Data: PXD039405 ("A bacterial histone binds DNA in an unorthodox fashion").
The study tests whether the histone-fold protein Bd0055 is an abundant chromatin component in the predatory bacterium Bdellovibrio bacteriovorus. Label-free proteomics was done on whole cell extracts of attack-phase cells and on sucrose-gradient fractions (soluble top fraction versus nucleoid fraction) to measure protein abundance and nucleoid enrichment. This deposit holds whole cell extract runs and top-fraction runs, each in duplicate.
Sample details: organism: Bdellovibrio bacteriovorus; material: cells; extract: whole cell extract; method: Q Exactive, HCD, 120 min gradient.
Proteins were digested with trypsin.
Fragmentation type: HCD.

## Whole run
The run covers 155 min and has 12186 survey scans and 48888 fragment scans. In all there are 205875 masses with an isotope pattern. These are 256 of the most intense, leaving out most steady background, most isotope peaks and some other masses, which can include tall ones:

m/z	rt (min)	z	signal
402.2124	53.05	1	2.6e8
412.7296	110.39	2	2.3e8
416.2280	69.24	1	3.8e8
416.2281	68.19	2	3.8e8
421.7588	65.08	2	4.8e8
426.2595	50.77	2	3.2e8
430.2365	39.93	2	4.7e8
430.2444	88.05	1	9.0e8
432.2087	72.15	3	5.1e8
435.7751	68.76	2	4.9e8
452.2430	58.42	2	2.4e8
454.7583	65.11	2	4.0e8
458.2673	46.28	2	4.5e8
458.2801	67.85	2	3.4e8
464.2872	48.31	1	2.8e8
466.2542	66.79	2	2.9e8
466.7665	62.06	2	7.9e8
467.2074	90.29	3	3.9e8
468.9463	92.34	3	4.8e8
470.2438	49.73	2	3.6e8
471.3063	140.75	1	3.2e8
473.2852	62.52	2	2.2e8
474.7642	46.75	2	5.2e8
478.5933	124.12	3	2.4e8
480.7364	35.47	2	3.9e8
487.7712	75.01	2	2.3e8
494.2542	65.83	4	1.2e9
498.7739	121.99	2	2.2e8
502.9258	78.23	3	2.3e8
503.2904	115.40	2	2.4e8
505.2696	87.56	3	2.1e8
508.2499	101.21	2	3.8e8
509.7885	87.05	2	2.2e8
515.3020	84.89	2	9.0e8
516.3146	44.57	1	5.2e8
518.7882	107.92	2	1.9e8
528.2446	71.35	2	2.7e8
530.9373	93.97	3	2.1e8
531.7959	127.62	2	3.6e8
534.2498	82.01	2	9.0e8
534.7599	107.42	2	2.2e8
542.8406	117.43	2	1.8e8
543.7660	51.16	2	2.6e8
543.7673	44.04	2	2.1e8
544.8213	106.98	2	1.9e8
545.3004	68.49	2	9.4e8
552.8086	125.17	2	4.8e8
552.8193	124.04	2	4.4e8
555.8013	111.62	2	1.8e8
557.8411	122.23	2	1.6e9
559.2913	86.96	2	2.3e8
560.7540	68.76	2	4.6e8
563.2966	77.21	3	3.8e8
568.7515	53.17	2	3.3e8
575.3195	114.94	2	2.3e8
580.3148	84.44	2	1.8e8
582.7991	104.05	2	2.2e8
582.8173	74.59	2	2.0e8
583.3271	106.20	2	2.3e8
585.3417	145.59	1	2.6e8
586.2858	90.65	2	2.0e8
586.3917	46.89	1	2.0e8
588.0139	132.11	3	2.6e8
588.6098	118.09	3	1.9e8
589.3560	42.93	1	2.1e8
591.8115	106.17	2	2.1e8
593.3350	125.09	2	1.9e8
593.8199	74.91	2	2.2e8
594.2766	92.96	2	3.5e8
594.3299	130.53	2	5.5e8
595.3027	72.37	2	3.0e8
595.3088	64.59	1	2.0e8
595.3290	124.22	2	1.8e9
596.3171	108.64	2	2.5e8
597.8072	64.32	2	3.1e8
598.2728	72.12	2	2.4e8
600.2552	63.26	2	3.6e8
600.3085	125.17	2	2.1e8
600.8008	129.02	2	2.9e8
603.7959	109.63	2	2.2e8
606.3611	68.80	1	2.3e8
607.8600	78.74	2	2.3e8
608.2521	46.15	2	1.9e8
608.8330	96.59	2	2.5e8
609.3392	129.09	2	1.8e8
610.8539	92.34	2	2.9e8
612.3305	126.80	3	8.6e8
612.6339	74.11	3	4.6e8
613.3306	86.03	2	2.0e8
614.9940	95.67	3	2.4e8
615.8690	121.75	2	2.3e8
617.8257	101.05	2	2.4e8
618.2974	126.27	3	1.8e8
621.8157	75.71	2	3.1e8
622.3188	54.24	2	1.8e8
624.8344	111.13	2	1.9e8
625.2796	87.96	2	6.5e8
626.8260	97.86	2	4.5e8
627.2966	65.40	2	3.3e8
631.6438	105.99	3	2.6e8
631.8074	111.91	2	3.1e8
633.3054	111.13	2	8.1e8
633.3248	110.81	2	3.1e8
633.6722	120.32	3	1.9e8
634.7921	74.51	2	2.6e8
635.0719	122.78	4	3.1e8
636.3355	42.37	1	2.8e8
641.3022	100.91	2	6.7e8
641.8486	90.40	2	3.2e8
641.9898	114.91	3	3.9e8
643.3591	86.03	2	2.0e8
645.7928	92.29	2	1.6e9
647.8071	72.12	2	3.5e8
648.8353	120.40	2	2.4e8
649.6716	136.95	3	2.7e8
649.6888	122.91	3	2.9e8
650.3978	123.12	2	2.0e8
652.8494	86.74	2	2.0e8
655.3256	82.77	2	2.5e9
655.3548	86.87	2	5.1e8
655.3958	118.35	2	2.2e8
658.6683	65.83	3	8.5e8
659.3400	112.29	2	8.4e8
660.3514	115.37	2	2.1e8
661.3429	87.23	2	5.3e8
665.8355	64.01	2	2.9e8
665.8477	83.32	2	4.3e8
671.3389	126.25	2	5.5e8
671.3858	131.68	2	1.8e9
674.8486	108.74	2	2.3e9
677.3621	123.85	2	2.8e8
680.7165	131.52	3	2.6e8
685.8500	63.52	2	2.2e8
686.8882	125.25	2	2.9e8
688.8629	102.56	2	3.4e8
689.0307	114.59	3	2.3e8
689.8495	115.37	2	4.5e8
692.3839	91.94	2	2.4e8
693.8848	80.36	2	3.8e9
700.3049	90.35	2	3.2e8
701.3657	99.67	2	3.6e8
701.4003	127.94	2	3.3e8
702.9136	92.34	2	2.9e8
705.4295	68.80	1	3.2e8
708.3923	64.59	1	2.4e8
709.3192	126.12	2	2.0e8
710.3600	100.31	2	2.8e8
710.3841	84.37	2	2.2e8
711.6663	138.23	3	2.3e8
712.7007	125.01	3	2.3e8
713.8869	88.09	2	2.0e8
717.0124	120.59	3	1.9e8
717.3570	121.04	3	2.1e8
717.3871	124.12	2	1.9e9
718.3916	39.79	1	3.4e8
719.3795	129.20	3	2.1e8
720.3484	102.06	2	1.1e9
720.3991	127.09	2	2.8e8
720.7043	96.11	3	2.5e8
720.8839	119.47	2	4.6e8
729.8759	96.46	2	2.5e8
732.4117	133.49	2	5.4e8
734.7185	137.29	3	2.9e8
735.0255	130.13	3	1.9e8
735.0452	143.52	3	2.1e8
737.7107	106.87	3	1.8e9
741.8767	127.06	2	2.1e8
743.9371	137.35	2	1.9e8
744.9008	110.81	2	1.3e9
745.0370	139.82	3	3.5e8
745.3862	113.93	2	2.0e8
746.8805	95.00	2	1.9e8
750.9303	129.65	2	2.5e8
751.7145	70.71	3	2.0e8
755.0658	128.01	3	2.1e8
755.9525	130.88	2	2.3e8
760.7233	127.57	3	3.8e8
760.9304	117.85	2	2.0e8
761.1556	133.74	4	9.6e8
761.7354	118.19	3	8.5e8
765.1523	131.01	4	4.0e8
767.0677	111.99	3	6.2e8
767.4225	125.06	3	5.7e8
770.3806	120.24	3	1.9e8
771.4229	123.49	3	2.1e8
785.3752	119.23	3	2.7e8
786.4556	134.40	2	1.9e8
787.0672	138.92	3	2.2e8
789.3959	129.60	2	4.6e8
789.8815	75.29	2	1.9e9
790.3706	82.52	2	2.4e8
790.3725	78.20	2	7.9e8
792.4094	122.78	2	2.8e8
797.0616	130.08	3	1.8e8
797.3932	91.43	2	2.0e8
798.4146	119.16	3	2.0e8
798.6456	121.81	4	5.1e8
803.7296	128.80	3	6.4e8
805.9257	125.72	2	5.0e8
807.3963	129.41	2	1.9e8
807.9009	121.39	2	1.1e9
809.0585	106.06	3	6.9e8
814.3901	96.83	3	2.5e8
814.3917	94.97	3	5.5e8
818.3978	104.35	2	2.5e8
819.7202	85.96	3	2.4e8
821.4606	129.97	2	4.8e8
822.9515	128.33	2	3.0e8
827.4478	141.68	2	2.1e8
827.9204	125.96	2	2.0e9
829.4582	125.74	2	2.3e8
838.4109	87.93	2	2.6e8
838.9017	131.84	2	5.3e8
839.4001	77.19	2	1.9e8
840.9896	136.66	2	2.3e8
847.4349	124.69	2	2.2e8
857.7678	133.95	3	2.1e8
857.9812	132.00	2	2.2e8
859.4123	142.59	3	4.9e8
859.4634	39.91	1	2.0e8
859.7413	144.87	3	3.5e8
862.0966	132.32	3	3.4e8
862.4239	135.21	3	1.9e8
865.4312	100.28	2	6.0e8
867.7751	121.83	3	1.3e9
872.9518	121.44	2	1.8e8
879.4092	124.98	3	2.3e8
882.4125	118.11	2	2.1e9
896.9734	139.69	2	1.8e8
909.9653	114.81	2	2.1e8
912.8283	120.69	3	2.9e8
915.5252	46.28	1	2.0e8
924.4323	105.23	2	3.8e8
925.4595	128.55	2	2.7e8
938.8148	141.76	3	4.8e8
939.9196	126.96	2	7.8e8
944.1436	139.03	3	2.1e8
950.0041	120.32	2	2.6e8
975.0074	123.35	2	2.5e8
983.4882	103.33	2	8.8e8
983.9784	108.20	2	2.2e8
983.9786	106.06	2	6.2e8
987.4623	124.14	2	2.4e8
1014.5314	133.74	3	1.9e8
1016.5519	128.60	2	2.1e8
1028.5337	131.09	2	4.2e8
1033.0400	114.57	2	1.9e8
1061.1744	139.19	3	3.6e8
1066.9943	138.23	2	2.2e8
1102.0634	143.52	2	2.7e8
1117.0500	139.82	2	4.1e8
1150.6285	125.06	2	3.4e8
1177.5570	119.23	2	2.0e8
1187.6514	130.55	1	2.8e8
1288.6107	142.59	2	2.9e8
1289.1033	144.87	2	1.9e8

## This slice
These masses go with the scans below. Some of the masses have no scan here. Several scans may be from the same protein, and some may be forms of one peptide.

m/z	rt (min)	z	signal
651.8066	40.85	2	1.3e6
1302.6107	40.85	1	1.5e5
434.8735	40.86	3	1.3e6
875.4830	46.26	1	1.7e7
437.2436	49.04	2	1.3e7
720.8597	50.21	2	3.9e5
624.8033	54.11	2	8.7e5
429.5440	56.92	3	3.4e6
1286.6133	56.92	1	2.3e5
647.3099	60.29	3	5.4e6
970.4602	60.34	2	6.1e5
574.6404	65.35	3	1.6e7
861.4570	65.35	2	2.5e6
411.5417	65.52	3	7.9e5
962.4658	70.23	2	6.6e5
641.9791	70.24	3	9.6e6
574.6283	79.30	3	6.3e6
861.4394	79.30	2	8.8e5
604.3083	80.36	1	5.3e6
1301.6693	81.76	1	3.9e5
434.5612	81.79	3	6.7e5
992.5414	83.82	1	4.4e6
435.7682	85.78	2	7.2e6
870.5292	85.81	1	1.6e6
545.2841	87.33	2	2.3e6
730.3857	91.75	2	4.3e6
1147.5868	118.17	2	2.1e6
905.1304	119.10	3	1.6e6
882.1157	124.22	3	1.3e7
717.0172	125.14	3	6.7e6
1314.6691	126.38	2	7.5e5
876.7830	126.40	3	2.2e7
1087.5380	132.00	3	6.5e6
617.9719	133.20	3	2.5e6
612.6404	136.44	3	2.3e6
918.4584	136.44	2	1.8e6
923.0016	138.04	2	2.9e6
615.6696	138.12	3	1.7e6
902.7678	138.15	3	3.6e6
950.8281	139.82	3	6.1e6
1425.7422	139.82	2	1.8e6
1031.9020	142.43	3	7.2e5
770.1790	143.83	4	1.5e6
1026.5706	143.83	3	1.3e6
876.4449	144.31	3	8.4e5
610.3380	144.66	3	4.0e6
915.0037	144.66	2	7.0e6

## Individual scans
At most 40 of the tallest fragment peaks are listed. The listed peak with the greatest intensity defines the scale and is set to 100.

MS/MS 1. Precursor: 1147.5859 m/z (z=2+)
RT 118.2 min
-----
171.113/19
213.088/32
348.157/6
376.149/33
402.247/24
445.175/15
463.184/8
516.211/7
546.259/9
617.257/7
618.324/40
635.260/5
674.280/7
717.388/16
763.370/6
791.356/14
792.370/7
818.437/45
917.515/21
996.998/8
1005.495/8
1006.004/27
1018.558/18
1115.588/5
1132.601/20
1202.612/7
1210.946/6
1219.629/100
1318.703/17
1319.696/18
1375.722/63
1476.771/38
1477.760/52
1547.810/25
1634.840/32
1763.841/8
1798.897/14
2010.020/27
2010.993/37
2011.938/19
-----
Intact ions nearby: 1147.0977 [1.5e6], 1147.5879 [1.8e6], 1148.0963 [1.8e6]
Possible peptides:
1. VAIPDYSATGVSNTVTVTDNLR via the M+1 peak (confidence 99%)
Protein: Putative extracellular serine protease (Bd0376, Q6MQT4)
Matched peaks:
1219.629	y11
1375.722	y13
818.437	y7
618.324	y5
1476.771	y14
376.149	internal-PDY
1634.840	y16
213.088	internal-PD
1006.004	y19 2+ iso1
1547.810	y15
402.247	y3
917.515	y8
1132.601	y10
171.113	b2
1018.558	y9
1319.696	y12 iso1
1318.703	y12
717.388	y6
1005.495	y19 2+
463.184	internal-PDYS
1202.612	y11-NH3

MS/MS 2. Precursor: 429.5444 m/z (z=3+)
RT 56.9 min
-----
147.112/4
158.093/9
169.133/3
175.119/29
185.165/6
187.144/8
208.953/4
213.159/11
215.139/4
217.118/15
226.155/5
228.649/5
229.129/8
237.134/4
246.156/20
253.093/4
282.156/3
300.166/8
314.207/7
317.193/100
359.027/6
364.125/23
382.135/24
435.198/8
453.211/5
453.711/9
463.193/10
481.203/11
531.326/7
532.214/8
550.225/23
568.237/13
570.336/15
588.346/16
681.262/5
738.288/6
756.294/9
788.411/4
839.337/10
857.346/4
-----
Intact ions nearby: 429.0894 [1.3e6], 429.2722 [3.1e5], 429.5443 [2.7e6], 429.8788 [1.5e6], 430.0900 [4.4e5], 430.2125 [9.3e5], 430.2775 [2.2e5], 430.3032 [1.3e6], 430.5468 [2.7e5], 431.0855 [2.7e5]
Possible peptides:
1. EDHVSMGTIAAR (confidence 99%)
Protein: Histidine ammonia-lyase (hutH, Q6MJM1)
Matched peaks:
317.193	y3
175.119	y1
382.135	b3
550.225	b5-H2O
364.125	b3-H2O
246.156	y2
588.346	y6
570.336	y6-H2O
568.237	b5
481.203	b4
463.193	b4-H2O
839.337	b8-H2O
756.294	b7
158.093	y1-NH3
229.129	y2-NH3
300.166	y3-NH3
187.144	internal-TI-CO
531.326	y5
738.288	b7-H2O
453.211	a4
681.262	b6-H2O
788.411	y8-H2O
237.134	internal-HV
857.346	b8
215.139	internal-TI
253.093	internal-DH

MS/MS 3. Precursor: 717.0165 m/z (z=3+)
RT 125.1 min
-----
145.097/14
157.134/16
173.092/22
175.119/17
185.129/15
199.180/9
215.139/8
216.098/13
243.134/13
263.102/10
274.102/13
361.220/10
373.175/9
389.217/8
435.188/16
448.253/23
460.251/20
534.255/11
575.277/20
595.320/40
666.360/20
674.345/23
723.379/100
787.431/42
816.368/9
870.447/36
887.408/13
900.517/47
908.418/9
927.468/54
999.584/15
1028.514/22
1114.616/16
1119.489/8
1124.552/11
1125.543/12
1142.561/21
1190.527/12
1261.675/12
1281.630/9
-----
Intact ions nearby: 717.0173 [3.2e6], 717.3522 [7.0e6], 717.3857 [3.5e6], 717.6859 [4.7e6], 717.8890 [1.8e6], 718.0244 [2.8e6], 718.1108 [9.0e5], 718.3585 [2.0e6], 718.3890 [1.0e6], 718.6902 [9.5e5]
Possible peptides:
1. IASGEVMYGVNTGFGAFSSVR (confidence 99%)
Protein: Histidine ammonia-lyase (hutH, Q6MJM1)
Matched peaks:
723.379	y7
927.468	y9
595.320	y5
870.447	y8
448.253	y4
1028.514	y10
1142.561	y11
666.360	y6
175.119	y1
157.134	a2
185.129	b2
274.102	internal-SGE
216.098	internal-NT
1125.543	y11-NH3
1124.552	y11-H2O
361.220	y3
1281.630	y13-NH3
373.175	internal-SGEV
908.418	b9

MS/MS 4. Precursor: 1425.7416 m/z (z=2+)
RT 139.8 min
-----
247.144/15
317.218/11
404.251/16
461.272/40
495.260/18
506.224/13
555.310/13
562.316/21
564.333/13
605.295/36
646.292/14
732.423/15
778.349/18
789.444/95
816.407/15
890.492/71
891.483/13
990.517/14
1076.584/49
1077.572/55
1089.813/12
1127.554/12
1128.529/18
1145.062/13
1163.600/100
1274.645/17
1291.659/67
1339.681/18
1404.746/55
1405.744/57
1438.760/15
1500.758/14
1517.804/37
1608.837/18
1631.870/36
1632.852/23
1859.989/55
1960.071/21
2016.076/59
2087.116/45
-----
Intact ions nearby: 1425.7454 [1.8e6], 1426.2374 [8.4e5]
Possible peptides:
1. VFATDAGTAGVDLNLLQSWTGGLTGSGIK via the M+1 peak (confidence 99%)
Protein: Putative extracellular serine protease (Bd0376, Q6MQT4)
Matched peaks:
1163.600	y12
789.444	y9
890.492	y10
1291.659	y13
2016.076	y20
1405.744	y14 iso1
1859.989	y18
1404.746	y14
1076.584	y11
2087.116	y21
461.272	y5
605.295	b6
1631.870	y16
562.316	y6
1274.645	y13-NH3
404.251	y4
247.144	b2
732.423	y8
317.218	y3

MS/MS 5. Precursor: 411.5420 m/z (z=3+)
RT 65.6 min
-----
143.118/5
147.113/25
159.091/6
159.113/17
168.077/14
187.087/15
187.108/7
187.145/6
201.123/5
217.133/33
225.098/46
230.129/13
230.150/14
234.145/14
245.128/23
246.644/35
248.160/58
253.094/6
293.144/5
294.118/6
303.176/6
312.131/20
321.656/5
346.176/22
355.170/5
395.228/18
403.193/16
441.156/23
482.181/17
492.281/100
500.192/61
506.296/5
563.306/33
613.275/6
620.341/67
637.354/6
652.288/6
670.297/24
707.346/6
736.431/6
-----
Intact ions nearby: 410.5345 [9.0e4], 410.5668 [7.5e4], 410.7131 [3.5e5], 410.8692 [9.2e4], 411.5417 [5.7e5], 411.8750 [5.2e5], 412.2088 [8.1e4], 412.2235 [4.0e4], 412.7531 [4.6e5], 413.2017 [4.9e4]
Possible peptides:
1. SHSMGIGAPFTK (confidence 99%)
Protein: Histidine ammonia-lyase (hutH, Q6MJM1)
Matched peaks:
492.281	y4
620.341	y6
500.192	b5
248.160	y2
225.098	b2
246.644	y4 2+
217.133	internal-PF-CO
147.113	y1
670.297	b7
245.128	internal-PF
346.176	internal-PFT
312.131	b3
395.228	y3
482.181	b5-H2O
230.150	y2-H2O
613.275	b6
294.118	b3-H2O
652.288	b7-H2O

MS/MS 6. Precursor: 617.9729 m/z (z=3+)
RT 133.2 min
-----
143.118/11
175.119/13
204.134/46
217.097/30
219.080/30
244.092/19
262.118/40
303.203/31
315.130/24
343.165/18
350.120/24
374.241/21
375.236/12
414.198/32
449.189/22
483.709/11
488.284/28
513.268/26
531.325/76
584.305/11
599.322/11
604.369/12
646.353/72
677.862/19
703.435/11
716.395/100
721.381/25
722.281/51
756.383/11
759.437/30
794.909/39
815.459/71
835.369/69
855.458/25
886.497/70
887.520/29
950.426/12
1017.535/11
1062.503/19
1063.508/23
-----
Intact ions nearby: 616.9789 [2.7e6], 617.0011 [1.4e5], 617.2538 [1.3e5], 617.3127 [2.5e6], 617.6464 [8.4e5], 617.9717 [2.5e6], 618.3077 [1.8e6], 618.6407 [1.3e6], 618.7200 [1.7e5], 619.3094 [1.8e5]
Possible peptides:
1. AM[+15.9949]MVSGELMAVVENAVGK (confidence 90%)
2. AMM[+15.9949]VSGELMAVVENAVGK (confidence 5%)
Protein: Histidine ammonia-lyase (hutH, Q6MJM1)
Matched peaks (top candidate):
716.395	y7
815.459	y8
886.497	y9
835.369	b8
722.281	b7
204.134	y2
414.198	internal-VENA
303.203	y3
219.080	b2
488.284	y5
315.130	internal-ENA
350.120	b3
449.189	b4
374.241	y4
244.092	internal-EN
1017.535	y10
599.322	y6-H2O

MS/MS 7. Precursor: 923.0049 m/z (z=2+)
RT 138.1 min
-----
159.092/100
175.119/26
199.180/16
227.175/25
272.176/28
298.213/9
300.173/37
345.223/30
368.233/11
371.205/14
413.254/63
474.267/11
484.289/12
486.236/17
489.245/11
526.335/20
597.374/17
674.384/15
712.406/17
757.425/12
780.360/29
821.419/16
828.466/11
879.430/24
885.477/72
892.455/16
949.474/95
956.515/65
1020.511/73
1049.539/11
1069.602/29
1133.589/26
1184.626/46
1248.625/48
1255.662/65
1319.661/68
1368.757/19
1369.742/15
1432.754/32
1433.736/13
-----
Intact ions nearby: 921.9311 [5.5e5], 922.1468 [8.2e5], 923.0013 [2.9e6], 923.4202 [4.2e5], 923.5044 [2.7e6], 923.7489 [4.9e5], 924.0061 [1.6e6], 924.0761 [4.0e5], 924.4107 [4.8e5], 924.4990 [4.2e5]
Possible peptides:
1. LLWLADLAGAM[+15.9949]SLEGLR (confidence 70%)
2. LLWLADIAGAM[+15.9949]SLEGLR (confidence 25%)
Protein: Histidine ammonia-lyase (hutH, Q6MJM1)
Matched peaks (top candidate):
159.092	Imm-W
949.474	y9
1020.511	y10
885.477	y9-CH4SO
1319.661	y13
1255.662	y13-CH4SO
956.515	y10-CH4SO
413.254	b3
1248.625	y12
1184.626	y12-CH4SO
1432.754	y14
345.223	y3
1069.602	y11-CH4SO
1133.589	y11
175.119	y1
227.175	b2
526.335	b4
597.374	b5
712.406	b6
486.236	internal-WLAD
199.180	a2
821.419	y7
892.455	y8
674.384	y6
371.205	internal-WLA
484.289	internal-LWLA
474.267	y4

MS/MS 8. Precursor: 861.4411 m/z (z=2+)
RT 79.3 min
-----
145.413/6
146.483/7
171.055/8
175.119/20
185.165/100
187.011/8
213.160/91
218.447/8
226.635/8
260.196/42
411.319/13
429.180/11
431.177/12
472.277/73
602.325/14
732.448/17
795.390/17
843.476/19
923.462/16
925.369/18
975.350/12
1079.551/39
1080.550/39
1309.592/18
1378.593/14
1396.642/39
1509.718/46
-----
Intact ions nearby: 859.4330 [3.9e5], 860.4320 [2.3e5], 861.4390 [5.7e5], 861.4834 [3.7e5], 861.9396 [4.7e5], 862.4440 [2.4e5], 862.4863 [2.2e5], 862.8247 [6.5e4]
Possible peptides:
1. IVISDDGVQDAHPDLK (confidence 99%)
Protein: Putative extracellular serine protease (Bd0376, Q6MQT4)
Matched peaks:
185.165	a2
213.160	b2
472.277	y4
1509.718	y14
260.196	y2
1080.550	y10 iso1
1396.642	y13
1079.551	y10
1309.592	y12
795.390	y7
923.462	y8
431.177	internal-ISDD

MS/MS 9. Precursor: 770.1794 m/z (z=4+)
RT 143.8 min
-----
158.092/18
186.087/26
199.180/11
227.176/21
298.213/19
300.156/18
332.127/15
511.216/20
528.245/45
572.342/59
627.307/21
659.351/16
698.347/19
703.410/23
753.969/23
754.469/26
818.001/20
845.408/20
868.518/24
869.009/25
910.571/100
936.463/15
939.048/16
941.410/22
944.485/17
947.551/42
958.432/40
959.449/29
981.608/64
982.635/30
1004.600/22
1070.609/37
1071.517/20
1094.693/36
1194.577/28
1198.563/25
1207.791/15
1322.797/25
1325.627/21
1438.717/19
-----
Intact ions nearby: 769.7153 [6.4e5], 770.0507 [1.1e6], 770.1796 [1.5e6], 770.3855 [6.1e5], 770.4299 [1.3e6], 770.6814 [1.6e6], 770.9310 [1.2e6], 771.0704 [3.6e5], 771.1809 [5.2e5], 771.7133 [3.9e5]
Possible peptides:
1. NAENVVAMELLSATQALDLLAPLKPSAAVK (confidence 99%)
Protein: Histidine ammonia-lyase (hutH, Q6MJM1)
Matched peaks:
910.571	y9
981.608	y10
572.342	y6
528.245	b5
947.551	y19 2+
958.432	b9
1094.693	y11
186.087	b2
754.469	y15 2+ iso1
1322.797	y13
868.518	y17 2+
753.969	y15 2+
941.410	b9-NH3
1325.627	b13-NH3
627.307	b6
227.176	internal-LL
818.001	y16 2+
511.216	b5-NH3
1071.517	b10
298.213	internal-LLA
698.347	b7
300.156	internal-ALD
158.092	a2
939.048	y19-NH3 2+
332.127	internal-AME
1207.791	y12
199.180	internal-LL-CO

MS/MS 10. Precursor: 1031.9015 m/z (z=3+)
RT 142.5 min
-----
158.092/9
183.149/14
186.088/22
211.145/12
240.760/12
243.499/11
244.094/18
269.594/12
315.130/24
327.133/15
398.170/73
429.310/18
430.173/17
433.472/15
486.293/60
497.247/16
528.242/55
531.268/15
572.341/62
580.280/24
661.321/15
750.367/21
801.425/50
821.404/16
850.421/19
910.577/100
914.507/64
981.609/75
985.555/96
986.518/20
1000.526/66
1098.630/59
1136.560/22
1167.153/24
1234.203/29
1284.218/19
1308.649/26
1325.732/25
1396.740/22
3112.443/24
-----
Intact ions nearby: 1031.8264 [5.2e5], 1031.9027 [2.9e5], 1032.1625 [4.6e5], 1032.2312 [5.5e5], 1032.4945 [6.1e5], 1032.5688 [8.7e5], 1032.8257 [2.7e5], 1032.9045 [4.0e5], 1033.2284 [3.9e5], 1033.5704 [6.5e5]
Compared with scan 9, this peptide measures about 15.99 Da heavier. The peaks in common include that scan's b2, b5, y6, y9 and y10.
Possible peptides:
1. NAENVVAM[+15.9949]ELLSATQALDLLAPLKPSAAVK (confidence 60%)
Protein: Histidine ammonia-lyase (hutH, Q6MJM1), if the peptide is right
Matched peaks:
910.577	y9
981.609	y10
572.341	y6
528.242	b5
1234.203	y24 2+
315.130	b3
186.088	b2
158.092	a2

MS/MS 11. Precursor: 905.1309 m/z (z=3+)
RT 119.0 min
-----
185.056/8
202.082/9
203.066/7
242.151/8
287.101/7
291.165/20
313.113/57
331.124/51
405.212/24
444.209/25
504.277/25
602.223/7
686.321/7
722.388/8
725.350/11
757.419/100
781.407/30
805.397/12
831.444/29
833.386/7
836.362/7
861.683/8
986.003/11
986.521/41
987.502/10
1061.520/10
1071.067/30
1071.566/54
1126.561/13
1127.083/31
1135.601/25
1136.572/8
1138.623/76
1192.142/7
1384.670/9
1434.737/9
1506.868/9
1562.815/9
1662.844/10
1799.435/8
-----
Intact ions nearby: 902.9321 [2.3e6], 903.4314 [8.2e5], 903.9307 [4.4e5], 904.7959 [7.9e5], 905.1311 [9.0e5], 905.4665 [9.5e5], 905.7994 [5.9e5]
Possible peptides:
1. DSQIQGLYFVGAGTHPGAGVPGVVNSGK via the M+1 peak (confidence 90%)
Protein: Phytoene dehydrogenase (Bd1724, Q6MMB2)
Matched peaks:
757.419	y8
1138.623	y13
313.113	b3-H2O
1071.566	y23 2+ iso1
331.124	b3
781.407	y18 2+
1071.067	y23 2+
504.277	y5
444.209	b4
405.212	y4
291.165	y3
1126.561	y24-NH3 2+
986.003	y21 2+
725.350	b7-NH3
202.082	internal-NS
185.056	b2-H2O
242.151	internal-QI
203.066	b2

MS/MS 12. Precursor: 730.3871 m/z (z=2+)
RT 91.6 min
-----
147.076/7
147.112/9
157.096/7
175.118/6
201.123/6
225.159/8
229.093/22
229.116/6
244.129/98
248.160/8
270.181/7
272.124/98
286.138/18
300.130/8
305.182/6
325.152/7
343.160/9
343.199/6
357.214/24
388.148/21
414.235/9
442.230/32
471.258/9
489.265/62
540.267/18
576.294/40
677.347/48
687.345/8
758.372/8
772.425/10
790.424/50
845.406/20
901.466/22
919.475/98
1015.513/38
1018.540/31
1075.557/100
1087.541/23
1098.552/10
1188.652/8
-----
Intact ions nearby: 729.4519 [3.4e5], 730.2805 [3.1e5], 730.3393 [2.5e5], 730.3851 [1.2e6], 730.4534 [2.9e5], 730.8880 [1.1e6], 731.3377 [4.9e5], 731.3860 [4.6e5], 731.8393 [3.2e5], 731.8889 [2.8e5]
Possible peptides:
1. VGDLGVELTSPSGTK (confidence 99%)
Protein: Putative extracellular serine protease (Bd0376, Q6MQT4)
Matched peaks:
1075.557	y11
272.124	b3
244.129	a3
919.475	y9
489.265	y5
790.424	y8
677.347	y7
576.294	y6
442.230	b5
1018.540	y10
901.466	y9-H2O
286.138	internal-GDL
772.425	y8-H2O
414.235	a5
343.160	internal-GDLG
147.112	y1
471.258	y5-H2O
1188.652	y12
248.160	y2
270.181	internal-LGV
157.096	b2
229.116	internal-DL
201.123	internal-DL-CO
305.182	y3
Probable co-eluting peptide: GGNAM[+15.9949]GLSAFYETK/2 at m/z 731.34, with b3 229.093, b4 300.130, y4 540.267, y6 758.372, y7 845.406, y9 1015.513

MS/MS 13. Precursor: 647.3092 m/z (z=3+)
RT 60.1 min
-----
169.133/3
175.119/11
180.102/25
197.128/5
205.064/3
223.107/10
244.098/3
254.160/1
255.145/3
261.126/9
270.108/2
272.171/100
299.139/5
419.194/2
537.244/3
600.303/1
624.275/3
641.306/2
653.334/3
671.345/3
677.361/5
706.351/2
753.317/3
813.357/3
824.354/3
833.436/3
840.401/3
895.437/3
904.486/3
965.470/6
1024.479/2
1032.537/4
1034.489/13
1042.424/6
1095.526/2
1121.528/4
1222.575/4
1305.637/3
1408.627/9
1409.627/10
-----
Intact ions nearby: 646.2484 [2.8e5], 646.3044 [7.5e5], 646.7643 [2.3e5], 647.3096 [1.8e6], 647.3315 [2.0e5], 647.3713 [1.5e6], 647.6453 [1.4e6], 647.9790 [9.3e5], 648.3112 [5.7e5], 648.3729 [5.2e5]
Possible peptides:
1. LM[+15.9949]GETSPIAESHAVNDPR (confidence 99%)
Protein: Histidine ammonia-lyase (hutH, Q6MJM1)
Matched peaks:
272.171	y2
175.119	y1
261.126	b2
197.128	b2-CH4SO
653.334	y12 2+
671.345	y6
895.437	y8
255.145	y2-NH3
840.401	y16 2+
205.064	internal-M[+15.9949]G
1024.479	y9
641.306	p-H2O 3+
1095.526	y10
254.160	y2-H2O
600.303	y5

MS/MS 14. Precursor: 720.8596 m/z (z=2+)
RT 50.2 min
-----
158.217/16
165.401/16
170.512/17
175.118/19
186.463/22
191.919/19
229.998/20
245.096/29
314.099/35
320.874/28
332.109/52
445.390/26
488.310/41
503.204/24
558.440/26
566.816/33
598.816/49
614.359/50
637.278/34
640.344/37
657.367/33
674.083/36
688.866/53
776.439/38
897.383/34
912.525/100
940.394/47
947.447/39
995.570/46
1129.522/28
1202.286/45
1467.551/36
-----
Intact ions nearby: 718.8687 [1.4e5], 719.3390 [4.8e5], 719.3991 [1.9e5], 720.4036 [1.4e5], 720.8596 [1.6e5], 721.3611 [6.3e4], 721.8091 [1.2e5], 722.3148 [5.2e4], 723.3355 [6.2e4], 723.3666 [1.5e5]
Possible peptides: unidentified

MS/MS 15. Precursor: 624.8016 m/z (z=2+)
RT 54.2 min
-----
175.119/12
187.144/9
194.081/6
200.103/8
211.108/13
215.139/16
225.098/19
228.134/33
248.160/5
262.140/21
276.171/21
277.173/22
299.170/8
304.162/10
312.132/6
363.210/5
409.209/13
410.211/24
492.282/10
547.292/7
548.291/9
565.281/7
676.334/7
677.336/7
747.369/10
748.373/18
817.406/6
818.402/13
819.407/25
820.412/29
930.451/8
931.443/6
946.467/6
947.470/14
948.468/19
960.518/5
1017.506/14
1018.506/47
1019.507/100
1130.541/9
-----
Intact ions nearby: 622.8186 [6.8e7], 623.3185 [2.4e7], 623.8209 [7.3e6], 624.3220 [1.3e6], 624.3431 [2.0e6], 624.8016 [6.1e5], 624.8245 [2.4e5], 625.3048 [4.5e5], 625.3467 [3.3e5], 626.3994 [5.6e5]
Compared with scan 5, the neutral mass is about 15.98 Da heavier. Recurring here: scan 5's b2, b3, y2 and y4.
Possible peptides:
1. SHSM[+15.9949]GIGAPFTK (confidence 90%)
Protein: Histidine ammonia-lyase (hutH, Q6MJM1)
Matched peaks:
225.098	b2
492.282	y4
312.132	b3
960.518	y10-CH4SO
248.160	y2

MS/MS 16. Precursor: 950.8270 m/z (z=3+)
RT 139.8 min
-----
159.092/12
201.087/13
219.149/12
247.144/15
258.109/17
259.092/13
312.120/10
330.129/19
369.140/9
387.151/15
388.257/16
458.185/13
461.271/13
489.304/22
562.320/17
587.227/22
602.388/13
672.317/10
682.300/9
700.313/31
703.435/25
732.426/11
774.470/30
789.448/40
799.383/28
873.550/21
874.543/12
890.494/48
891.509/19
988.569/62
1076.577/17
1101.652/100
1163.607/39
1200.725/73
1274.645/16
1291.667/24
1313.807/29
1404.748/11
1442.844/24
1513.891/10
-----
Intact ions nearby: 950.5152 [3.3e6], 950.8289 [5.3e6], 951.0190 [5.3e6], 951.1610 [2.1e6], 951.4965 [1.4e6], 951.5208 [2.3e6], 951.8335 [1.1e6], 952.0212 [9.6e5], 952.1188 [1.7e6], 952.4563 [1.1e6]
Possible peptides:
1. VFATDAGTAGVDLNLLQSWTGGLTGSGIK via the M+1 peak (confidence 85%)
Protein: Putative extracellular serine protease (Bd0376, Q6MQT4)
Matched peaks:
890.494	y10
789.448	y9
1163.607	y12
1291.667	y13
562.320	y6
1076.577	y11
1274.645	y13-NH3
247.144	b2
461.271	y5
219.149	a2
159.092	Imm-W
1404.748	y14
732.426	y8

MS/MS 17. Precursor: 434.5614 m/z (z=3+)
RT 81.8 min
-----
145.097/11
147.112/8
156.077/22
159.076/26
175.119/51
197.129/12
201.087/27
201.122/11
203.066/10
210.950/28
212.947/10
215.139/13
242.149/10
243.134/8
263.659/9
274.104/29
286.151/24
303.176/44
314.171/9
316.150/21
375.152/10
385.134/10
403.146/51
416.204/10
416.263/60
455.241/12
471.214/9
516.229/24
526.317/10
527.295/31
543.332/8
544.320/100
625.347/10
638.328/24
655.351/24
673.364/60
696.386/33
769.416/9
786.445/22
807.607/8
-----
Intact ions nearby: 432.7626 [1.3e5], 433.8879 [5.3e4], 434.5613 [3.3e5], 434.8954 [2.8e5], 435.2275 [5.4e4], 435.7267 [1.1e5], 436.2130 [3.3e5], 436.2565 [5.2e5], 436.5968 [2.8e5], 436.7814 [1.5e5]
Possible peptides:
1. ISDAEIEQLQR (confidence 99%)
Protein: Histidine ammonia-lyase (hutH, Q6MJM1)
Matched peaks:
544.320	y4
416.263	y3
673.364	y5
175.119	y1
403.146	internal-SDAE
303.176	y2
527.295	y4-NH3
274.104	internal-SDA
201.087	internal-AE
286.151	y2-NH3
655.351	y5-H2O
516.229	b5
786.445	y6
316.150	b3
215.139	internal-EI-CO
201.122	b2
242.149	internal-QL
203.066	internal-SD
314.171	internal-AEI
769.416	y6-NH3
243.134	internal-EI

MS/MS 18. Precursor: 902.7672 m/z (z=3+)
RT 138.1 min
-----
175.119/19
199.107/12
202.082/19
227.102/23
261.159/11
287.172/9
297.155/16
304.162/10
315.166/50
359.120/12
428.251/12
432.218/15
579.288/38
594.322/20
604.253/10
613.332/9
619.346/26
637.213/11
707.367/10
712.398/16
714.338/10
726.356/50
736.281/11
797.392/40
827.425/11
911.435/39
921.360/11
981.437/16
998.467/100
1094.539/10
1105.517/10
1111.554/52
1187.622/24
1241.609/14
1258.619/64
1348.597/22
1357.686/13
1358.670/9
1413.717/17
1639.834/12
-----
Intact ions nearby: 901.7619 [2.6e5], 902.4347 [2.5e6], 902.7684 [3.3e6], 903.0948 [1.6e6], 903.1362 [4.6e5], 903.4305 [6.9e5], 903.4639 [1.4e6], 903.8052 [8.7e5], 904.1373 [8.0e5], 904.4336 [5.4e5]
Possible peptides:
1. NSLLGQVDYDNEVFLSNAFFQER via the M+1 peak (confidence 99%)
Protein: Putative extracellular serine protease (Bd0376, Q6MQT4)
Matched peaks:
998.467	y8
1258.619	y10
1111.554	y9
315.166	b3
726.356	y5
797.392	y6
911.435	y7
579.288	y4
1348.597	b12
202.082	b2
175.119	y1
297.155	b3-H2O
712.398	b7
981.437	y8-NH3
432.218	y3
1357.686	y11
428.251	b4
359.120	internal-DNE
261.159	internal-FL
827.425	b8
304.162	y2
1105.517	b10
287.172	a3
613.332	b6

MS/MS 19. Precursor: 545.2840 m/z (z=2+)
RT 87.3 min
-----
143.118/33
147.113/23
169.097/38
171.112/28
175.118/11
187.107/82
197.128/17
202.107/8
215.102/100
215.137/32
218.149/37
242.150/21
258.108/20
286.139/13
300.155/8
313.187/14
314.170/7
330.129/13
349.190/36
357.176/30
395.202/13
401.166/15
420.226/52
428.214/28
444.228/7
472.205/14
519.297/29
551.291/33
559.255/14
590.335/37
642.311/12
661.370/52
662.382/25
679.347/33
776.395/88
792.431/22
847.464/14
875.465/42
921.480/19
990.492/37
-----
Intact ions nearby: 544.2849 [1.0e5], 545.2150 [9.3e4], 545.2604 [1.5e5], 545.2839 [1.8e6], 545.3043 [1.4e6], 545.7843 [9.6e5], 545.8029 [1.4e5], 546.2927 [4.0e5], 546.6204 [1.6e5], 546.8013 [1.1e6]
Possible peptides:
1. VDVDAAVAMAK (confidence 99%)
Protein: Putative extracellular serine protease (Bd0376, Q6MQT4)
Matched peaks:
215.102	b2
776.395	y8
187.107	a2
661.370	y7
420.226	y4
875.465	y9
590.335	y6
218.149	y2
990.492	y10
349.190	y3
143.118	internal-AV-CO
357.176	internal-VDAA
519.297	y5
171.112	internal-AV
147.113	y1
242.150	internal-AAV
258.108	internal-DAA
401.166	internal-DVDA
313.187	internal-AAVA
286.139	internal-VDA
330.129	internal-DVD
314.170	b3

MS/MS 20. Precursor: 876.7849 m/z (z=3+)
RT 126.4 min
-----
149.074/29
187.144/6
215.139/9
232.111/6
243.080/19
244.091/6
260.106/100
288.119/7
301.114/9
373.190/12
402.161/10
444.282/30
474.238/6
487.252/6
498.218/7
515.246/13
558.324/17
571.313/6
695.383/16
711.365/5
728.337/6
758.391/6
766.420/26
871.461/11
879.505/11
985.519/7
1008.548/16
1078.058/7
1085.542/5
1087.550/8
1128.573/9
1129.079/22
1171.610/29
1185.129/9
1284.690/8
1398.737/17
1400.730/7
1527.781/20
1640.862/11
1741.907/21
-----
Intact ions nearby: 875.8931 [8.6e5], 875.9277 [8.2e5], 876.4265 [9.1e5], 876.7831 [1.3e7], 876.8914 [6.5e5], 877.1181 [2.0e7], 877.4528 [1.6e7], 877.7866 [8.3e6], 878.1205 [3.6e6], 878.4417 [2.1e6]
Possible peptides:
1. MQITGENITLENLYEIAHNPSIK (confidence 99%)
Protein: Histidine ammonia-lyase (hutH, Q6MJM1)
Matched peaks:
260.106	b2
444.282	y4
1171.610	y10
766.420	y7
1129.079	y20 2+ iso1
1741.907	y15
1527.781	y13
243.080	b2-NH3
558.324	y5
1398.737	y12
695.383	y6
1008.548	y9
373.190	b3
1640.862	y14
879.505	y8
871.461	y15 2+
402.161	internal-TGEN
1128.573	y20 2+
215.139	internal-IT
301.114	internal-GEN
1185.129	y21 2+
1284.690	y11
1078.058	y19 2+
288.119	internal-TGE
187.144	internal-IT-CO
232.111	a2
474.238	b4
244.091	internal-EN

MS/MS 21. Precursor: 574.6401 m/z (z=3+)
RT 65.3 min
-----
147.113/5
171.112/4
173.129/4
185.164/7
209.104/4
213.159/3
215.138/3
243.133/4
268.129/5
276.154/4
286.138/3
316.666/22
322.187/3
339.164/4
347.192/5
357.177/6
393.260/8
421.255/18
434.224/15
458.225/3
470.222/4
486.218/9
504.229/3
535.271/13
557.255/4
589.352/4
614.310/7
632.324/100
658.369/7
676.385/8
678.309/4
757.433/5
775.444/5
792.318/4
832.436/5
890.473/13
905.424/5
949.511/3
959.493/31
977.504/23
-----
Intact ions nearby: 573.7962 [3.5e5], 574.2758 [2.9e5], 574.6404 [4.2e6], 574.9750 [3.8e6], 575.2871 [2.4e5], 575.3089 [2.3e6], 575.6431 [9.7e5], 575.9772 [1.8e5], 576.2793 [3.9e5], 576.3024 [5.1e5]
Possible peptides:
1. VLAHPASVDSIPTSAEK (confidence 99%)
Protein: Histidine ammonia-lyase (hutH, Q6MJM1)
Matched peaks:
632.324	y6
959.493	b10-H2O
977.504	b10
316.666	y6 2+
421.255	b4
434.224	y4
535.271	y5
890.473	b9
486.218	internal-PTSAE
393.260	a4
185.164	a2
614.310	y6-H2O
658.369	b7-H2O
357.177	internal-PTSA
832.436	y8
347.192	y3
147.113	y1
757.433	b8-H2O
268.129	internal-PTS-H2O
775.444	b8
470.222	internal-PASVD
276.154	y2
557.255	internal-PASVDS
209.104	y4-NH3 2+
286.138	internal-PTS
949.511	a10
322.187	internal-LAH
213.159	b2

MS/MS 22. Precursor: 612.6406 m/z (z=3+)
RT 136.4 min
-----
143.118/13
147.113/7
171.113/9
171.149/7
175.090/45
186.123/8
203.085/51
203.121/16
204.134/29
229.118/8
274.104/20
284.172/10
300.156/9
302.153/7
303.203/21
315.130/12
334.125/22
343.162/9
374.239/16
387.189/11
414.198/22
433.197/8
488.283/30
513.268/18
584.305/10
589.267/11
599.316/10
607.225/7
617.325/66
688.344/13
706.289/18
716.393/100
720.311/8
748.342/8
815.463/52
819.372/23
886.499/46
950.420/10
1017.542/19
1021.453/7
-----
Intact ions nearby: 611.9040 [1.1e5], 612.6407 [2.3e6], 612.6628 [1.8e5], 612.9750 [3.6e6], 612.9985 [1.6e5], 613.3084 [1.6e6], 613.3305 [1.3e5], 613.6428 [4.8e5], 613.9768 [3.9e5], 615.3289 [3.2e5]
Against scan 6, the neutral mass is about 16.00 Da lighter. Shared peaks include that scan's y2, y3, y4, y5, y7, y8, y9 and y10. Moved by the same mass: that scan's b2 to 203.085, b3 to 334.125, b4 to 433.197, b7 to 706.289, b8 to 819.372.
Possible peptides:
1. AMMVSGELMAVVENAVGK (confidence 99%)
Protein: Histidine ammonia-lyase (hutH, Q6MJM1)
Matched peaks:
716.393	y7
617.325	y6
815.463	y8
203.085	b2
886.499	y9
175.090	a2
488.283	y5
204.134	y2
819.372	b8
414.198	internal-VENA
334.125	b3
303.203	y3
274.104	internal-SGE
1017.542	y10
706.289	b7
374.239	y4
143.118	internal-AV-CO
315.130	internal-ENA
387.189	internal-SGEL
599.316	y6-H2O
950.420	b9
300.156	internal-GEL
343.162	internal-VEN
171.113	internal-AV
433.197	b4
229.118	internal-VE
186.123	y2-H2O
302.153	internal-MAV
1021.453	b10
147.113	y1

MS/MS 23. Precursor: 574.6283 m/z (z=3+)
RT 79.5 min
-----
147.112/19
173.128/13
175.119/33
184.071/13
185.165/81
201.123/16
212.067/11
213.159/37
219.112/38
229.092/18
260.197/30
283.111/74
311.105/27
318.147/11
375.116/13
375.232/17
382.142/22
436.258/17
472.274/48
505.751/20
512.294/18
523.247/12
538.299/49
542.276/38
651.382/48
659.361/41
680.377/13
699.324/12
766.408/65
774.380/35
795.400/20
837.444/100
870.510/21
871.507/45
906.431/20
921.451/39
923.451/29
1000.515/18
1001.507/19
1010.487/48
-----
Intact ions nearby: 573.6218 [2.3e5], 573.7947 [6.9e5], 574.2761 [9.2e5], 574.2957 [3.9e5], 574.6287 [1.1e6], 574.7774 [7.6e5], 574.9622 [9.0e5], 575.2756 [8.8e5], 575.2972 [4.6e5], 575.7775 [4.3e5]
Same neutral mass as scan 8, at another charge and at about the same time. The peaks in common include scan 8's b2, y2, y4, y7 and y8.
Possible peptides:
1. IVISDDGVQDAHPDLK (confidence 90%)
Protein: Putative extracellular serine protease (Bd0376, Q6MQT4)
Matched peaks:
185.165	a2
472.274	y4
213.159	b2
260.197	y2
923.451	y8
795.400	y7
906.431	y8-NH3
147.112	y1
680.377	y6
375.116	internal-SDDG
Probable co-eluting peptide: M[+15.9949]YADIYTVR/2 at m/z 574.28, with y1 175.119, b2 311.105, y3 375.232, b3 382.142, y4 538.299, y5 651.382, y6 766.408, y7 837.444, y8 1000.515

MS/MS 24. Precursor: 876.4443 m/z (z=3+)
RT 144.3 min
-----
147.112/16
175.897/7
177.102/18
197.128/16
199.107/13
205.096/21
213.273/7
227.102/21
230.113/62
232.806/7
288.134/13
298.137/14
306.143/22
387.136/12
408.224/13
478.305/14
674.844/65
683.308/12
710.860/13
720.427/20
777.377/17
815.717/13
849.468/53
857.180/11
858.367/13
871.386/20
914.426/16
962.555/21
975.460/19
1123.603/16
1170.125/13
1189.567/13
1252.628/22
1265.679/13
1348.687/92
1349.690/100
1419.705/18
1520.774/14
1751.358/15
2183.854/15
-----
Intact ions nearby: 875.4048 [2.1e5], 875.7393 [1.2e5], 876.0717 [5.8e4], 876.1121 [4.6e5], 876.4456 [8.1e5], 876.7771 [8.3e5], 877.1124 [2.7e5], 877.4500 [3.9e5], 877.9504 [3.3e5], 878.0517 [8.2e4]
Possible peptides:
1. GFTFDAGPTVITAPEC[+57.0215]LEELFALK via the M+1 peak (confidence 90%)
Protein: Phytoene dehydrogenase (Bd1724, Q6MMB2)
Matched peaks:
1349.690	y11 iso1
1348.687	y11
674.844	y11 2+
849.468	y7
306.143	b3
962.555	y8
227.102	internal-PE
205.096	b2
720.427	y6
975.460	b10-H2O
177.102	a2
1419.705	y12
147.112	y1
1520.774	y13
478.305	y4
298.137	internal-APE
199.107	internal-PT
1189.567	b12-H2O
288.134	b3-H2O

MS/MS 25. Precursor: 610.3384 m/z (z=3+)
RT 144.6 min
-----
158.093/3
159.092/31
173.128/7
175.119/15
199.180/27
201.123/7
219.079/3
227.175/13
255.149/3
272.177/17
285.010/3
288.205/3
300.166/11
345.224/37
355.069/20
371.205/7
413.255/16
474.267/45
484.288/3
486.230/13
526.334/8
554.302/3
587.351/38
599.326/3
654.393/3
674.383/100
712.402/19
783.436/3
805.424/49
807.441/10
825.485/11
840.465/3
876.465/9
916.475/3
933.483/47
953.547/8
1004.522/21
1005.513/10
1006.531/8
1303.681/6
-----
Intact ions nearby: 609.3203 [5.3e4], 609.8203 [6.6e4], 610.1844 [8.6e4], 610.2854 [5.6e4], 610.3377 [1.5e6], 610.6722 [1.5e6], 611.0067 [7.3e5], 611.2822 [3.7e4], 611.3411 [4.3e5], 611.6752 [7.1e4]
Possible peptides:
1. LLWLADLAGAMSLEGLR (confidence 70%)
2. LLWLADIAGAMSLEGLR (confidence 25%)
Protein: Histidine ammonia-lyase (hutH, Q6MJM1)
Matched peaks (top candidate):
674.383	y6
805.424	y7
933.483	y9
474.267	y4
587.351	y5
345.224	y3
159.092	Imm-W
199.180	a2
1004.522	y10
712.402	b6
413.255	b3
175.119	y1
227.175	b2
825.485	b7
876.465	y8
526.334	b4
953.547	b9
173.128	internal-SL-CO
201.123	internal-SL
371.205	internal-WLA
288.205	y2
158.093	y1-NH3
219.079	internal-MS

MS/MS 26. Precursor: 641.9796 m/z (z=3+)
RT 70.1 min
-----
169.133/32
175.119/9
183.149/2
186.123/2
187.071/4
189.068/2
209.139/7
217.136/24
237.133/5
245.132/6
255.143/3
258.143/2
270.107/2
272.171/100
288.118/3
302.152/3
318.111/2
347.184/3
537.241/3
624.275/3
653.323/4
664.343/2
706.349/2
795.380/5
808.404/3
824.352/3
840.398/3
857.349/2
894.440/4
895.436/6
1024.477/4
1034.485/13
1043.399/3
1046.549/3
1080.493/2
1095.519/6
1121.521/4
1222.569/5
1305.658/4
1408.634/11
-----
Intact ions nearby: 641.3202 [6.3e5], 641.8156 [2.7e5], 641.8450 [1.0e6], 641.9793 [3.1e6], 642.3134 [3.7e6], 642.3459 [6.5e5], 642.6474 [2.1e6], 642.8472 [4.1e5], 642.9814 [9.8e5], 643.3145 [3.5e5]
Compared with scan 13, this peptide measures about 15.99 Da lighter. The peaks in common include that scan's y1, y2, y8, y9, y10, y12 2+ and y16 2+. Moved by the same mass: that scan's b2 to 245.132.
Possible peptides:
1. LMGETSPIAESHAVNDPR (confidence 99%)
Protein: Histidine ammonia-lyase (hutH, Q6MJM1)
Matched peaks:
272.171	y2
217.136	a2
175.119	y1
895.436	y8
1095.519	y10
245.132	b2
1305.658	y12
653.323	y12 2+
187.071	internal-GE
1024.477	y9
255.143	y2-NH3
302.152	b3
840.398	y16 2+
288.118	internal-GET
808.404	y7
270.107	internal-GET-H2O
318.111	internal-MGE
189.068	internal-MG

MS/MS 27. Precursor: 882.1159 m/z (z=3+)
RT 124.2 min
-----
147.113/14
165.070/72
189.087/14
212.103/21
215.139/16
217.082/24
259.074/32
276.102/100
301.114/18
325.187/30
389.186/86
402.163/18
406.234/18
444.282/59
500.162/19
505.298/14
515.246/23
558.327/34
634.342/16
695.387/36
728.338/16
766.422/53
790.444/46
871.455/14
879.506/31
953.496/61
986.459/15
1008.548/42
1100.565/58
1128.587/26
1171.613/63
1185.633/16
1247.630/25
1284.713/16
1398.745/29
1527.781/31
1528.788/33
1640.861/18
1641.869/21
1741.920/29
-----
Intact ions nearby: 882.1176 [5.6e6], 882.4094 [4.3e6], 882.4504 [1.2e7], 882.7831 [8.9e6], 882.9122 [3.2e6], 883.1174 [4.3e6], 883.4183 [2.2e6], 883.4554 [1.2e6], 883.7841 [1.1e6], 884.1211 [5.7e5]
Against scan 20, the neutral mass is about 15.99 Da heavier. The peaks in common include scan 20's y10, y11, y12, y13, y14, y15, y15 2+ and y20 2+. Shifted by that mass: scan 20's b2 to 276.102, b3 to 389.186.
Possible peptides:
1. M[+15.9949]QITGENITLENLYEIAHNPSIK (confidence 99%)
Protein: Histidine ammonia-lyase (hutH, Q6MJM1)
Matched peaks:
276.102	b2
389.186	b3
1171.613	y10
444.282	y4
766.422	y7
1008.548	y9
695.387	y6
558.327	y5
1528.788	y13 iso1
259.074	b2-NH3
879.506	y8
1527.781	y13
325.187	b3-CH4SO
1741.920	y15
1398.745	y12
1128.587	y20 2+
212.103	b2-CH4SO
1641.869	y14 iso1
402.163	internal-TGEN
301.114	internal-GEN
1640.861	y14
215.139	internal-IT
1284.713	y11
634.342	y11-NH3 2+
986.459	b9-H2O
147.113	y1
871.455	y15 2+
Probable co-eluting peptide: SEEGNFFYGVEVASTK/2 at m/z 882.41, with b2 217.082, y5 505.298, y9 953.496, y10 1100.565, y11 1247.630

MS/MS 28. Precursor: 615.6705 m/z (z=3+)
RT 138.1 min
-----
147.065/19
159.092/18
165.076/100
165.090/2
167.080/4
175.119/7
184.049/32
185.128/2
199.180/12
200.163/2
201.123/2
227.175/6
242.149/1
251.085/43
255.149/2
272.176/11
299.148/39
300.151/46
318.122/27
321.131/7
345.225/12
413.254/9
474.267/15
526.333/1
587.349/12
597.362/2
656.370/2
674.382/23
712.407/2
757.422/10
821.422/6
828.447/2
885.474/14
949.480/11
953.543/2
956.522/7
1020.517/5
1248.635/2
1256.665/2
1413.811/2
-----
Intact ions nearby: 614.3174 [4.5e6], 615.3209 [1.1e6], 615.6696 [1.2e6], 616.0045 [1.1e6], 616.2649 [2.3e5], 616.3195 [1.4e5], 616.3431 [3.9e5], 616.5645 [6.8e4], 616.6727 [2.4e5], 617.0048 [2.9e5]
Possible peptides:
1. LLWLADLAGAM[+15.9949]SLEGLR (confidence 70%)
2. LLWLADIAGAM[+15.9949]SLEGLR (confidence 25%)
Protein: Histidine ammonia-lyase (hutH, Q6MJM1)
Matched peaks (top candidate):
674.382	y6
159.092	Imm-W
474.267	y4
885.474	y9-CH4SO
199.180	a2
587.349	y5
345.225	y3
949.480	y9
757.422	y7-CH4SO
413.254	b3
175.119	y1
821.422	y7
227.175	b2
1020.517	y10
712.407	b6
656.370	y6-H2O
1248.635	y12
953.543	b9
526.333	b4
242.149	internal-LAG

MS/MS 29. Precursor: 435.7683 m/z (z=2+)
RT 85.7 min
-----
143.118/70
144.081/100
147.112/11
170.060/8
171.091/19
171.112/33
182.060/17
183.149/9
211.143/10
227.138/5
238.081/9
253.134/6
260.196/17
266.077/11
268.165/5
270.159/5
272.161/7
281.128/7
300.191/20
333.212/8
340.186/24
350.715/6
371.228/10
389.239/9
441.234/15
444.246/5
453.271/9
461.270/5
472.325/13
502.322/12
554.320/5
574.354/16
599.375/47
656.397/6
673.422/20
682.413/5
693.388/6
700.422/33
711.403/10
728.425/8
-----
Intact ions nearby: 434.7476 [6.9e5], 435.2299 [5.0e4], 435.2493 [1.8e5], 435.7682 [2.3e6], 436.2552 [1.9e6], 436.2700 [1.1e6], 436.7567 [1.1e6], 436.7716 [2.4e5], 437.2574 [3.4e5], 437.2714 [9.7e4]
Possible peptides:
1. GITPLELK (confidence 99%)
Protein: Histidine ammonia-lyase (hutH, Q6MJM1)
Matched peaks:
143.118	a2
599.375	y5
171.112	b2
700.422	y6
340.186	internal-PLE
300.191	y5 2+
260.196	y2
441.234	internal-TPLE
502.322	y4
147.112	y1
211.143	internal-PL
371.228	y3-H2O
183.149	internal-PL-CO
453.271	internal-PLEL
389.239	y3
272.161	b3
350.715	y6 2+
682.413	y6-H2O

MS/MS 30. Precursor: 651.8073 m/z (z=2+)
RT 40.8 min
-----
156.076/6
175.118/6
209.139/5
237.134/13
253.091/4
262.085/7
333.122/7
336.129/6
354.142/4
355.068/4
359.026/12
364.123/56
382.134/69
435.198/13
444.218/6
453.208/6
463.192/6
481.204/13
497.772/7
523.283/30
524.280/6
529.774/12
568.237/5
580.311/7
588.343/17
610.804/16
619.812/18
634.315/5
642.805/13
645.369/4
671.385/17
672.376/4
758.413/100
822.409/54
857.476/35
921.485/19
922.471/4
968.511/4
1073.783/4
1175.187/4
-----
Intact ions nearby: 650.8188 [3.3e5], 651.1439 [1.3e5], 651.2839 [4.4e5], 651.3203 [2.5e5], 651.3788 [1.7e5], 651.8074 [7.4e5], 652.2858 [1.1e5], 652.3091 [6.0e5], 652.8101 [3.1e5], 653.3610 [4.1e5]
Relative to scan 2, the neutral mass is about 15.99 Da heavier. Recurring here: scan 2's b3, b4, b5, y1 and y6.
Possible peptides:
1. EDHVSM[+15.9949]GTIAAR (confidence 99%)
Protein: Histidine ammonia-lyase (hutH, Q6MJM1)
Matched peaks:
758.413	y8-CH4SO
382.134	b3
364.123	b3-H2O
822.409	y8
857.476	y9-CH4SO
921.485	y9
619.812	p-CH4SO 2+
671.385	y7-CH4SO
588.343	y6
642.805	p-H2O 2+
481.204	b4
237.134	internal-HV
529.774	y10 2+
497.772	y10-CH4SO 2+
453.208	a4
175.118	y1
463.192	b4-H2O
209.139	internal-HV-CO
568.237	b5
253.091	internal-DH
354.142	a3

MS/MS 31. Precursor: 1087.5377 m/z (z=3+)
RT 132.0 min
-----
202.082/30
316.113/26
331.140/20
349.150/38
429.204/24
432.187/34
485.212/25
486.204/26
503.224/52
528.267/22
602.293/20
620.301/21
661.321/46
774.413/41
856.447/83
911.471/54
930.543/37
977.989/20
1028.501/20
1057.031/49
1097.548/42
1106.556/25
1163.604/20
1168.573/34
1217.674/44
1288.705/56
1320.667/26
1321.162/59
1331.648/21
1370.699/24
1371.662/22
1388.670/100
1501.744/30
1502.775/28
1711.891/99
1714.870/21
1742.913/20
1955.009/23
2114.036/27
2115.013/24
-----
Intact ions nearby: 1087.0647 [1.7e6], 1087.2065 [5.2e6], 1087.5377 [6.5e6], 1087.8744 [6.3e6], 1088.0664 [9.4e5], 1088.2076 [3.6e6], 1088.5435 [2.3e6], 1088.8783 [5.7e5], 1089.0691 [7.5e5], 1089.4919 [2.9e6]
Possible peptides:
1. NSFTAVGEELVGTGADPLLGYAWHINNTGQK via the M+1 peak (confidence 99%)
Protein: Putative extracellular serine protease (Bd0376, Q6MQT4)
Matched peaks:
1388.670	y12
1711.891	y15
856.447	y15 2+
1321.162	y25 2+ iso1
911.471	y8
503.224	b5-H2O
1057.031	y20 2+
661.321	y6
1097.548	y9
774.413	y7
349.150	b3
432.187	b4-H2O
1168.573	y10
1501.744	y13
202.082	b2
316.113	internal-GEE
1320.667	y25 2+
1106.556	y21 2+
1955.009	y18
1371.662	y12-NH3
620.301	b6
1331.648	y11
977.989	y18 2+
602.293	b6-H2O
331.140	b3-H2O
1028.501	y19 2+

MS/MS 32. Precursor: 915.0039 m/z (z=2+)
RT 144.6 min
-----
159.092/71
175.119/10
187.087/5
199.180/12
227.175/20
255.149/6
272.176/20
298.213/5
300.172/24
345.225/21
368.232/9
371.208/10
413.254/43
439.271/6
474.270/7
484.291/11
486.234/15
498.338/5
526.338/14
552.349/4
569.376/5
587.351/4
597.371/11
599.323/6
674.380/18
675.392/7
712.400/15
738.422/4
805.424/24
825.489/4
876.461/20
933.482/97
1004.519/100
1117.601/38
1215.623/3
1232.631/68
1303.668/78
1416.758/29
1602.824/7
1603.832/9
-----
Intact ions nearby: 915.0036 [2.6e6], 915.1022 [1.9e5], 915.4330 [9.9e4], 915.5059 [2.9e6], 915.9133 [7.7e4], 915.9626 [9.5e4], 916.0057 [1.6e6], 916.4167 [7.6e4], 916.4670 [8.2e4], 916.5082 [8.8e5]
Possible peptides:
1. LLWLADLAGAMSLEGLR (confidence 70%)
2. LLWLADIAGAMSLEGLR (confidence 25%)
Protein: Histidine ammonia-lyase (hutH, Q6MJM1)
Matched peaks (top candidate):
1004.519	y10
933.482	y9
1303.668	y13
159.092	Imm-W
1232.631	y12
413.254	b3
1117.601	y11
1416.758	y14
805.424	y7
300.172	internal-LW
345.225	y3
876.461	y8
227.175	b2
272.176	internal-LW-CO
674.380	y6
712.400	b6
486.234	internal-WLAD
526.338	b4
199.180	a2
484.291	internal-LWLA
597.371	b5
371.208	internal-WLA
175.119	y1
1603.832	y15 iso1
474.270	y4
1602.824	y15
825.489	b7
587.351	y5

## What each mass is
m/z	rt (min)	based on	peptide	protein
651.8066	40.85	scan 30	EDHVSM[+15.9949]GTIAAR	hutH
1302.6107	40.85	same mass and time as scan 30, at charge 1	EDHVSM[+15.9949]GTIAAR	hutH
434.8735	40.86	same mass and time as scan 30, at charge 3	EDHVSM[+15.9949]GTIAAR	hutH
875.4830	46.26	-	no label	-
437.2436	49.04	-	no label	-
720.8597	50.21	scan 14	no label	-
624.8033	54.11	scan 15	SHSM[+15.9949]GIGAPFTK	hutH
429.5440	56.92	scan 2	EDHVSMGTIAAR	hutH
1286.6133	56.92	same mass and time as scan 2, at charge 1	EDHVSMGTIAAR	hutH
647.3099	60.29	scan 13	LM[+15.9949]GETSPIAESHAVNDPR	hutH
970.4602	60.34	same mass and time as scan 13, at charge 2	LM[+15.9949]GETSPIAESHAVNDPR	hutH
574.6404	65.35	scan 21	VLAHPASVDSIPTSAEK	hutH
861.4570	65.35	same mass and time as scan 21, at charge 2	VLAHPASVDSIPTSAEK	hutH
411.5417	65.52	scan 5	SHSMGIGAPFTK	hutH
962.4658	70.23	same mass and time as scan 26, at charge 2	LMGETSPIAESHAVNDPR	hutH
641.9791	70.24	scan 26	LMGETSPIAESHAVNDPR	hutH
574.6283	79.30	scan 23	IVISDDGVQDAHPDLK	Putative extracellular serine protease (Q6MQT4)
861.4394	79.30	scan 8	IVISDDGVQDAHPDLK	Putative extracellular serine protease (Q6MQT4)
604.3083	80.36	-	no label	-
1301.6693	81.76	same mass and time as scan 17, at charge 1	ISDAEIEQLQR	hutH
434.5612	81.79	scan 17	ISDAEIEQLQR	hutH
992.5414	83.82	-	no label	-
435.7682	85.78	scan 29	GITPLELK	hutH
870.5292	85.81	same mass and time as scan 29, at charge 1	GITPLELK	hutH
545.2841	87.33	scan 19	VDVDAAVAMAK	Putative extracellular serine protease (Q6MQT4)
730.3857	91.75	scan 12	VGDLGVELTSPSGTK	Putative extracellular serine protease (Q6MQT4)
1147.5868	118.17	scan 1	VAIPDYSATGVSNTVTVTDNLR via the M+1 peak	Putative extracellular serine protease (Q6MQT4)
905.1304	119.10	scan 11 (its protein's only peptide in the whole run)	DSQIQGLYFVGAGTHPGAGVPGVVNSGK via the M+1 peak	Phytoene dehydrogenase (Q6MMB2) (rests on one peptide)
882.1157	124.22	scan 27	M[+15.9949]QITGENITLENLYEIAHNPSIK	hutH
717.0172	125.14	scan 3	IASGEVMYGVNTGFGAFSSVR	hutH
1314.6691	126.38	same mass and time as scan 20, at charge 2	MQITGENITLENLYEIAHNPSIK	hutH
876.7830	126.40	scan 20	MQITGENITLENLYEIAHNPSIK	hutH
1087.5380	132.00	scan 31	NSFTAVGEELVGTGADPLLGYAWHINNTGQK via the M+1 peak	Putative extracellular serine protease (Q6MQT4)
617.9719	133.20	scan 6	AM[+15.9949]MVSGELMAVVENAVGK (site uncertain)	hutH
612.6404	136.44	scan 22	AMMVSGELMAVVENAVGK	hutH
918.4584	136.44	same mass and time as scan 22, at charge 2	AMMVSGELMAVVENAVGK	hutH
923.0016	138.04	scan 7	LLWLADLAGAM[+15.9949]SLEGLR (I or L uncertain)	hutH
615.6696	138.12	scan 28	LLWLADLAGAM[+15.9949]SLEGLR (I or L uncertain)	hutH
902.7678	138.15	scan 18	NSLLGQVDYDNEVFLSNAFFQER via the M+1 peak	Putative extracellular serine protease (Q6MQT4)
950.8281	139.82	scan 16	VFATDAGTAGVDLNLLQSWTGGLTGSGIK via the M+1 peak	Putative extracellular serine protease (Q6MQT4)
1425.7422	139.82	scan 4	VFATDAGTAGVDLNLLQSWTGGLTGSGIK via the M+1 peak	Putative extracellular serine protease (Q6MQT4)
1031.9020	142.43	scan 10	NAENVVAM[+15.9949]ELLSATQALDLLAPLKPSAAVK (uncertain)	hutH, if the peptide is right
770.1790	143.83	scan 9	NAENVVAMELLSATQALDLLAPLKPSAAVK	hutH
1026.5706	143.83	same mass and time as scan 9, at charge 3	NAENVVAMELLSATQALDLLAPLKPSAAVK	hutH
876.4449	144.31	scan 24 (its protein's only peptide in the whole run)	GFTFDAGPTVITAPEC[+57.0215]LEELFALK via the M+1 peak	Phytoene dehydrogenase (Q6MMB2) (rests on one peptide)
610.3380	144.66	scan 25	LLWLADLAGAMSLEGLR (I or L uncertain)	hutH
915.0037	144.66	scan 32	LLWLADLAGAMSLEGLR (I or L uncertain)	hutH

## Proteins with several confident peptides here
- Scans 1, 4, 8, 12, 16, 18, 19, 23 and 31: 7 peptides of Putative extracellular serine protease (Bd0376, Q6MQT4). These scans cover residues 22-97, 422-432, 454-475, 490-504 and 512-534 of its 565 residues.
- Scans 2, 3, 5, 6, 7, 9, 13, 15, 17, 20, 21, 22, 25, 26, 27, 28, 29, 30 and 32: 11 peptides of Histidine ammonia-lyase (hutH, Q6MJM1). These scans cover residues 1-23, 45-76, 81-92, 179-186, 214-230, 259-276, 398-426, 434-463 and 491-508 of its 511 residues. Scan 10 may belong here too.
- Scans 11 and 24: 2 peptides of Phytoene dehydrogenase (Bd1724, Q6MMB2). These scans cover residues 50-73 and 457-484 of its 495 residues.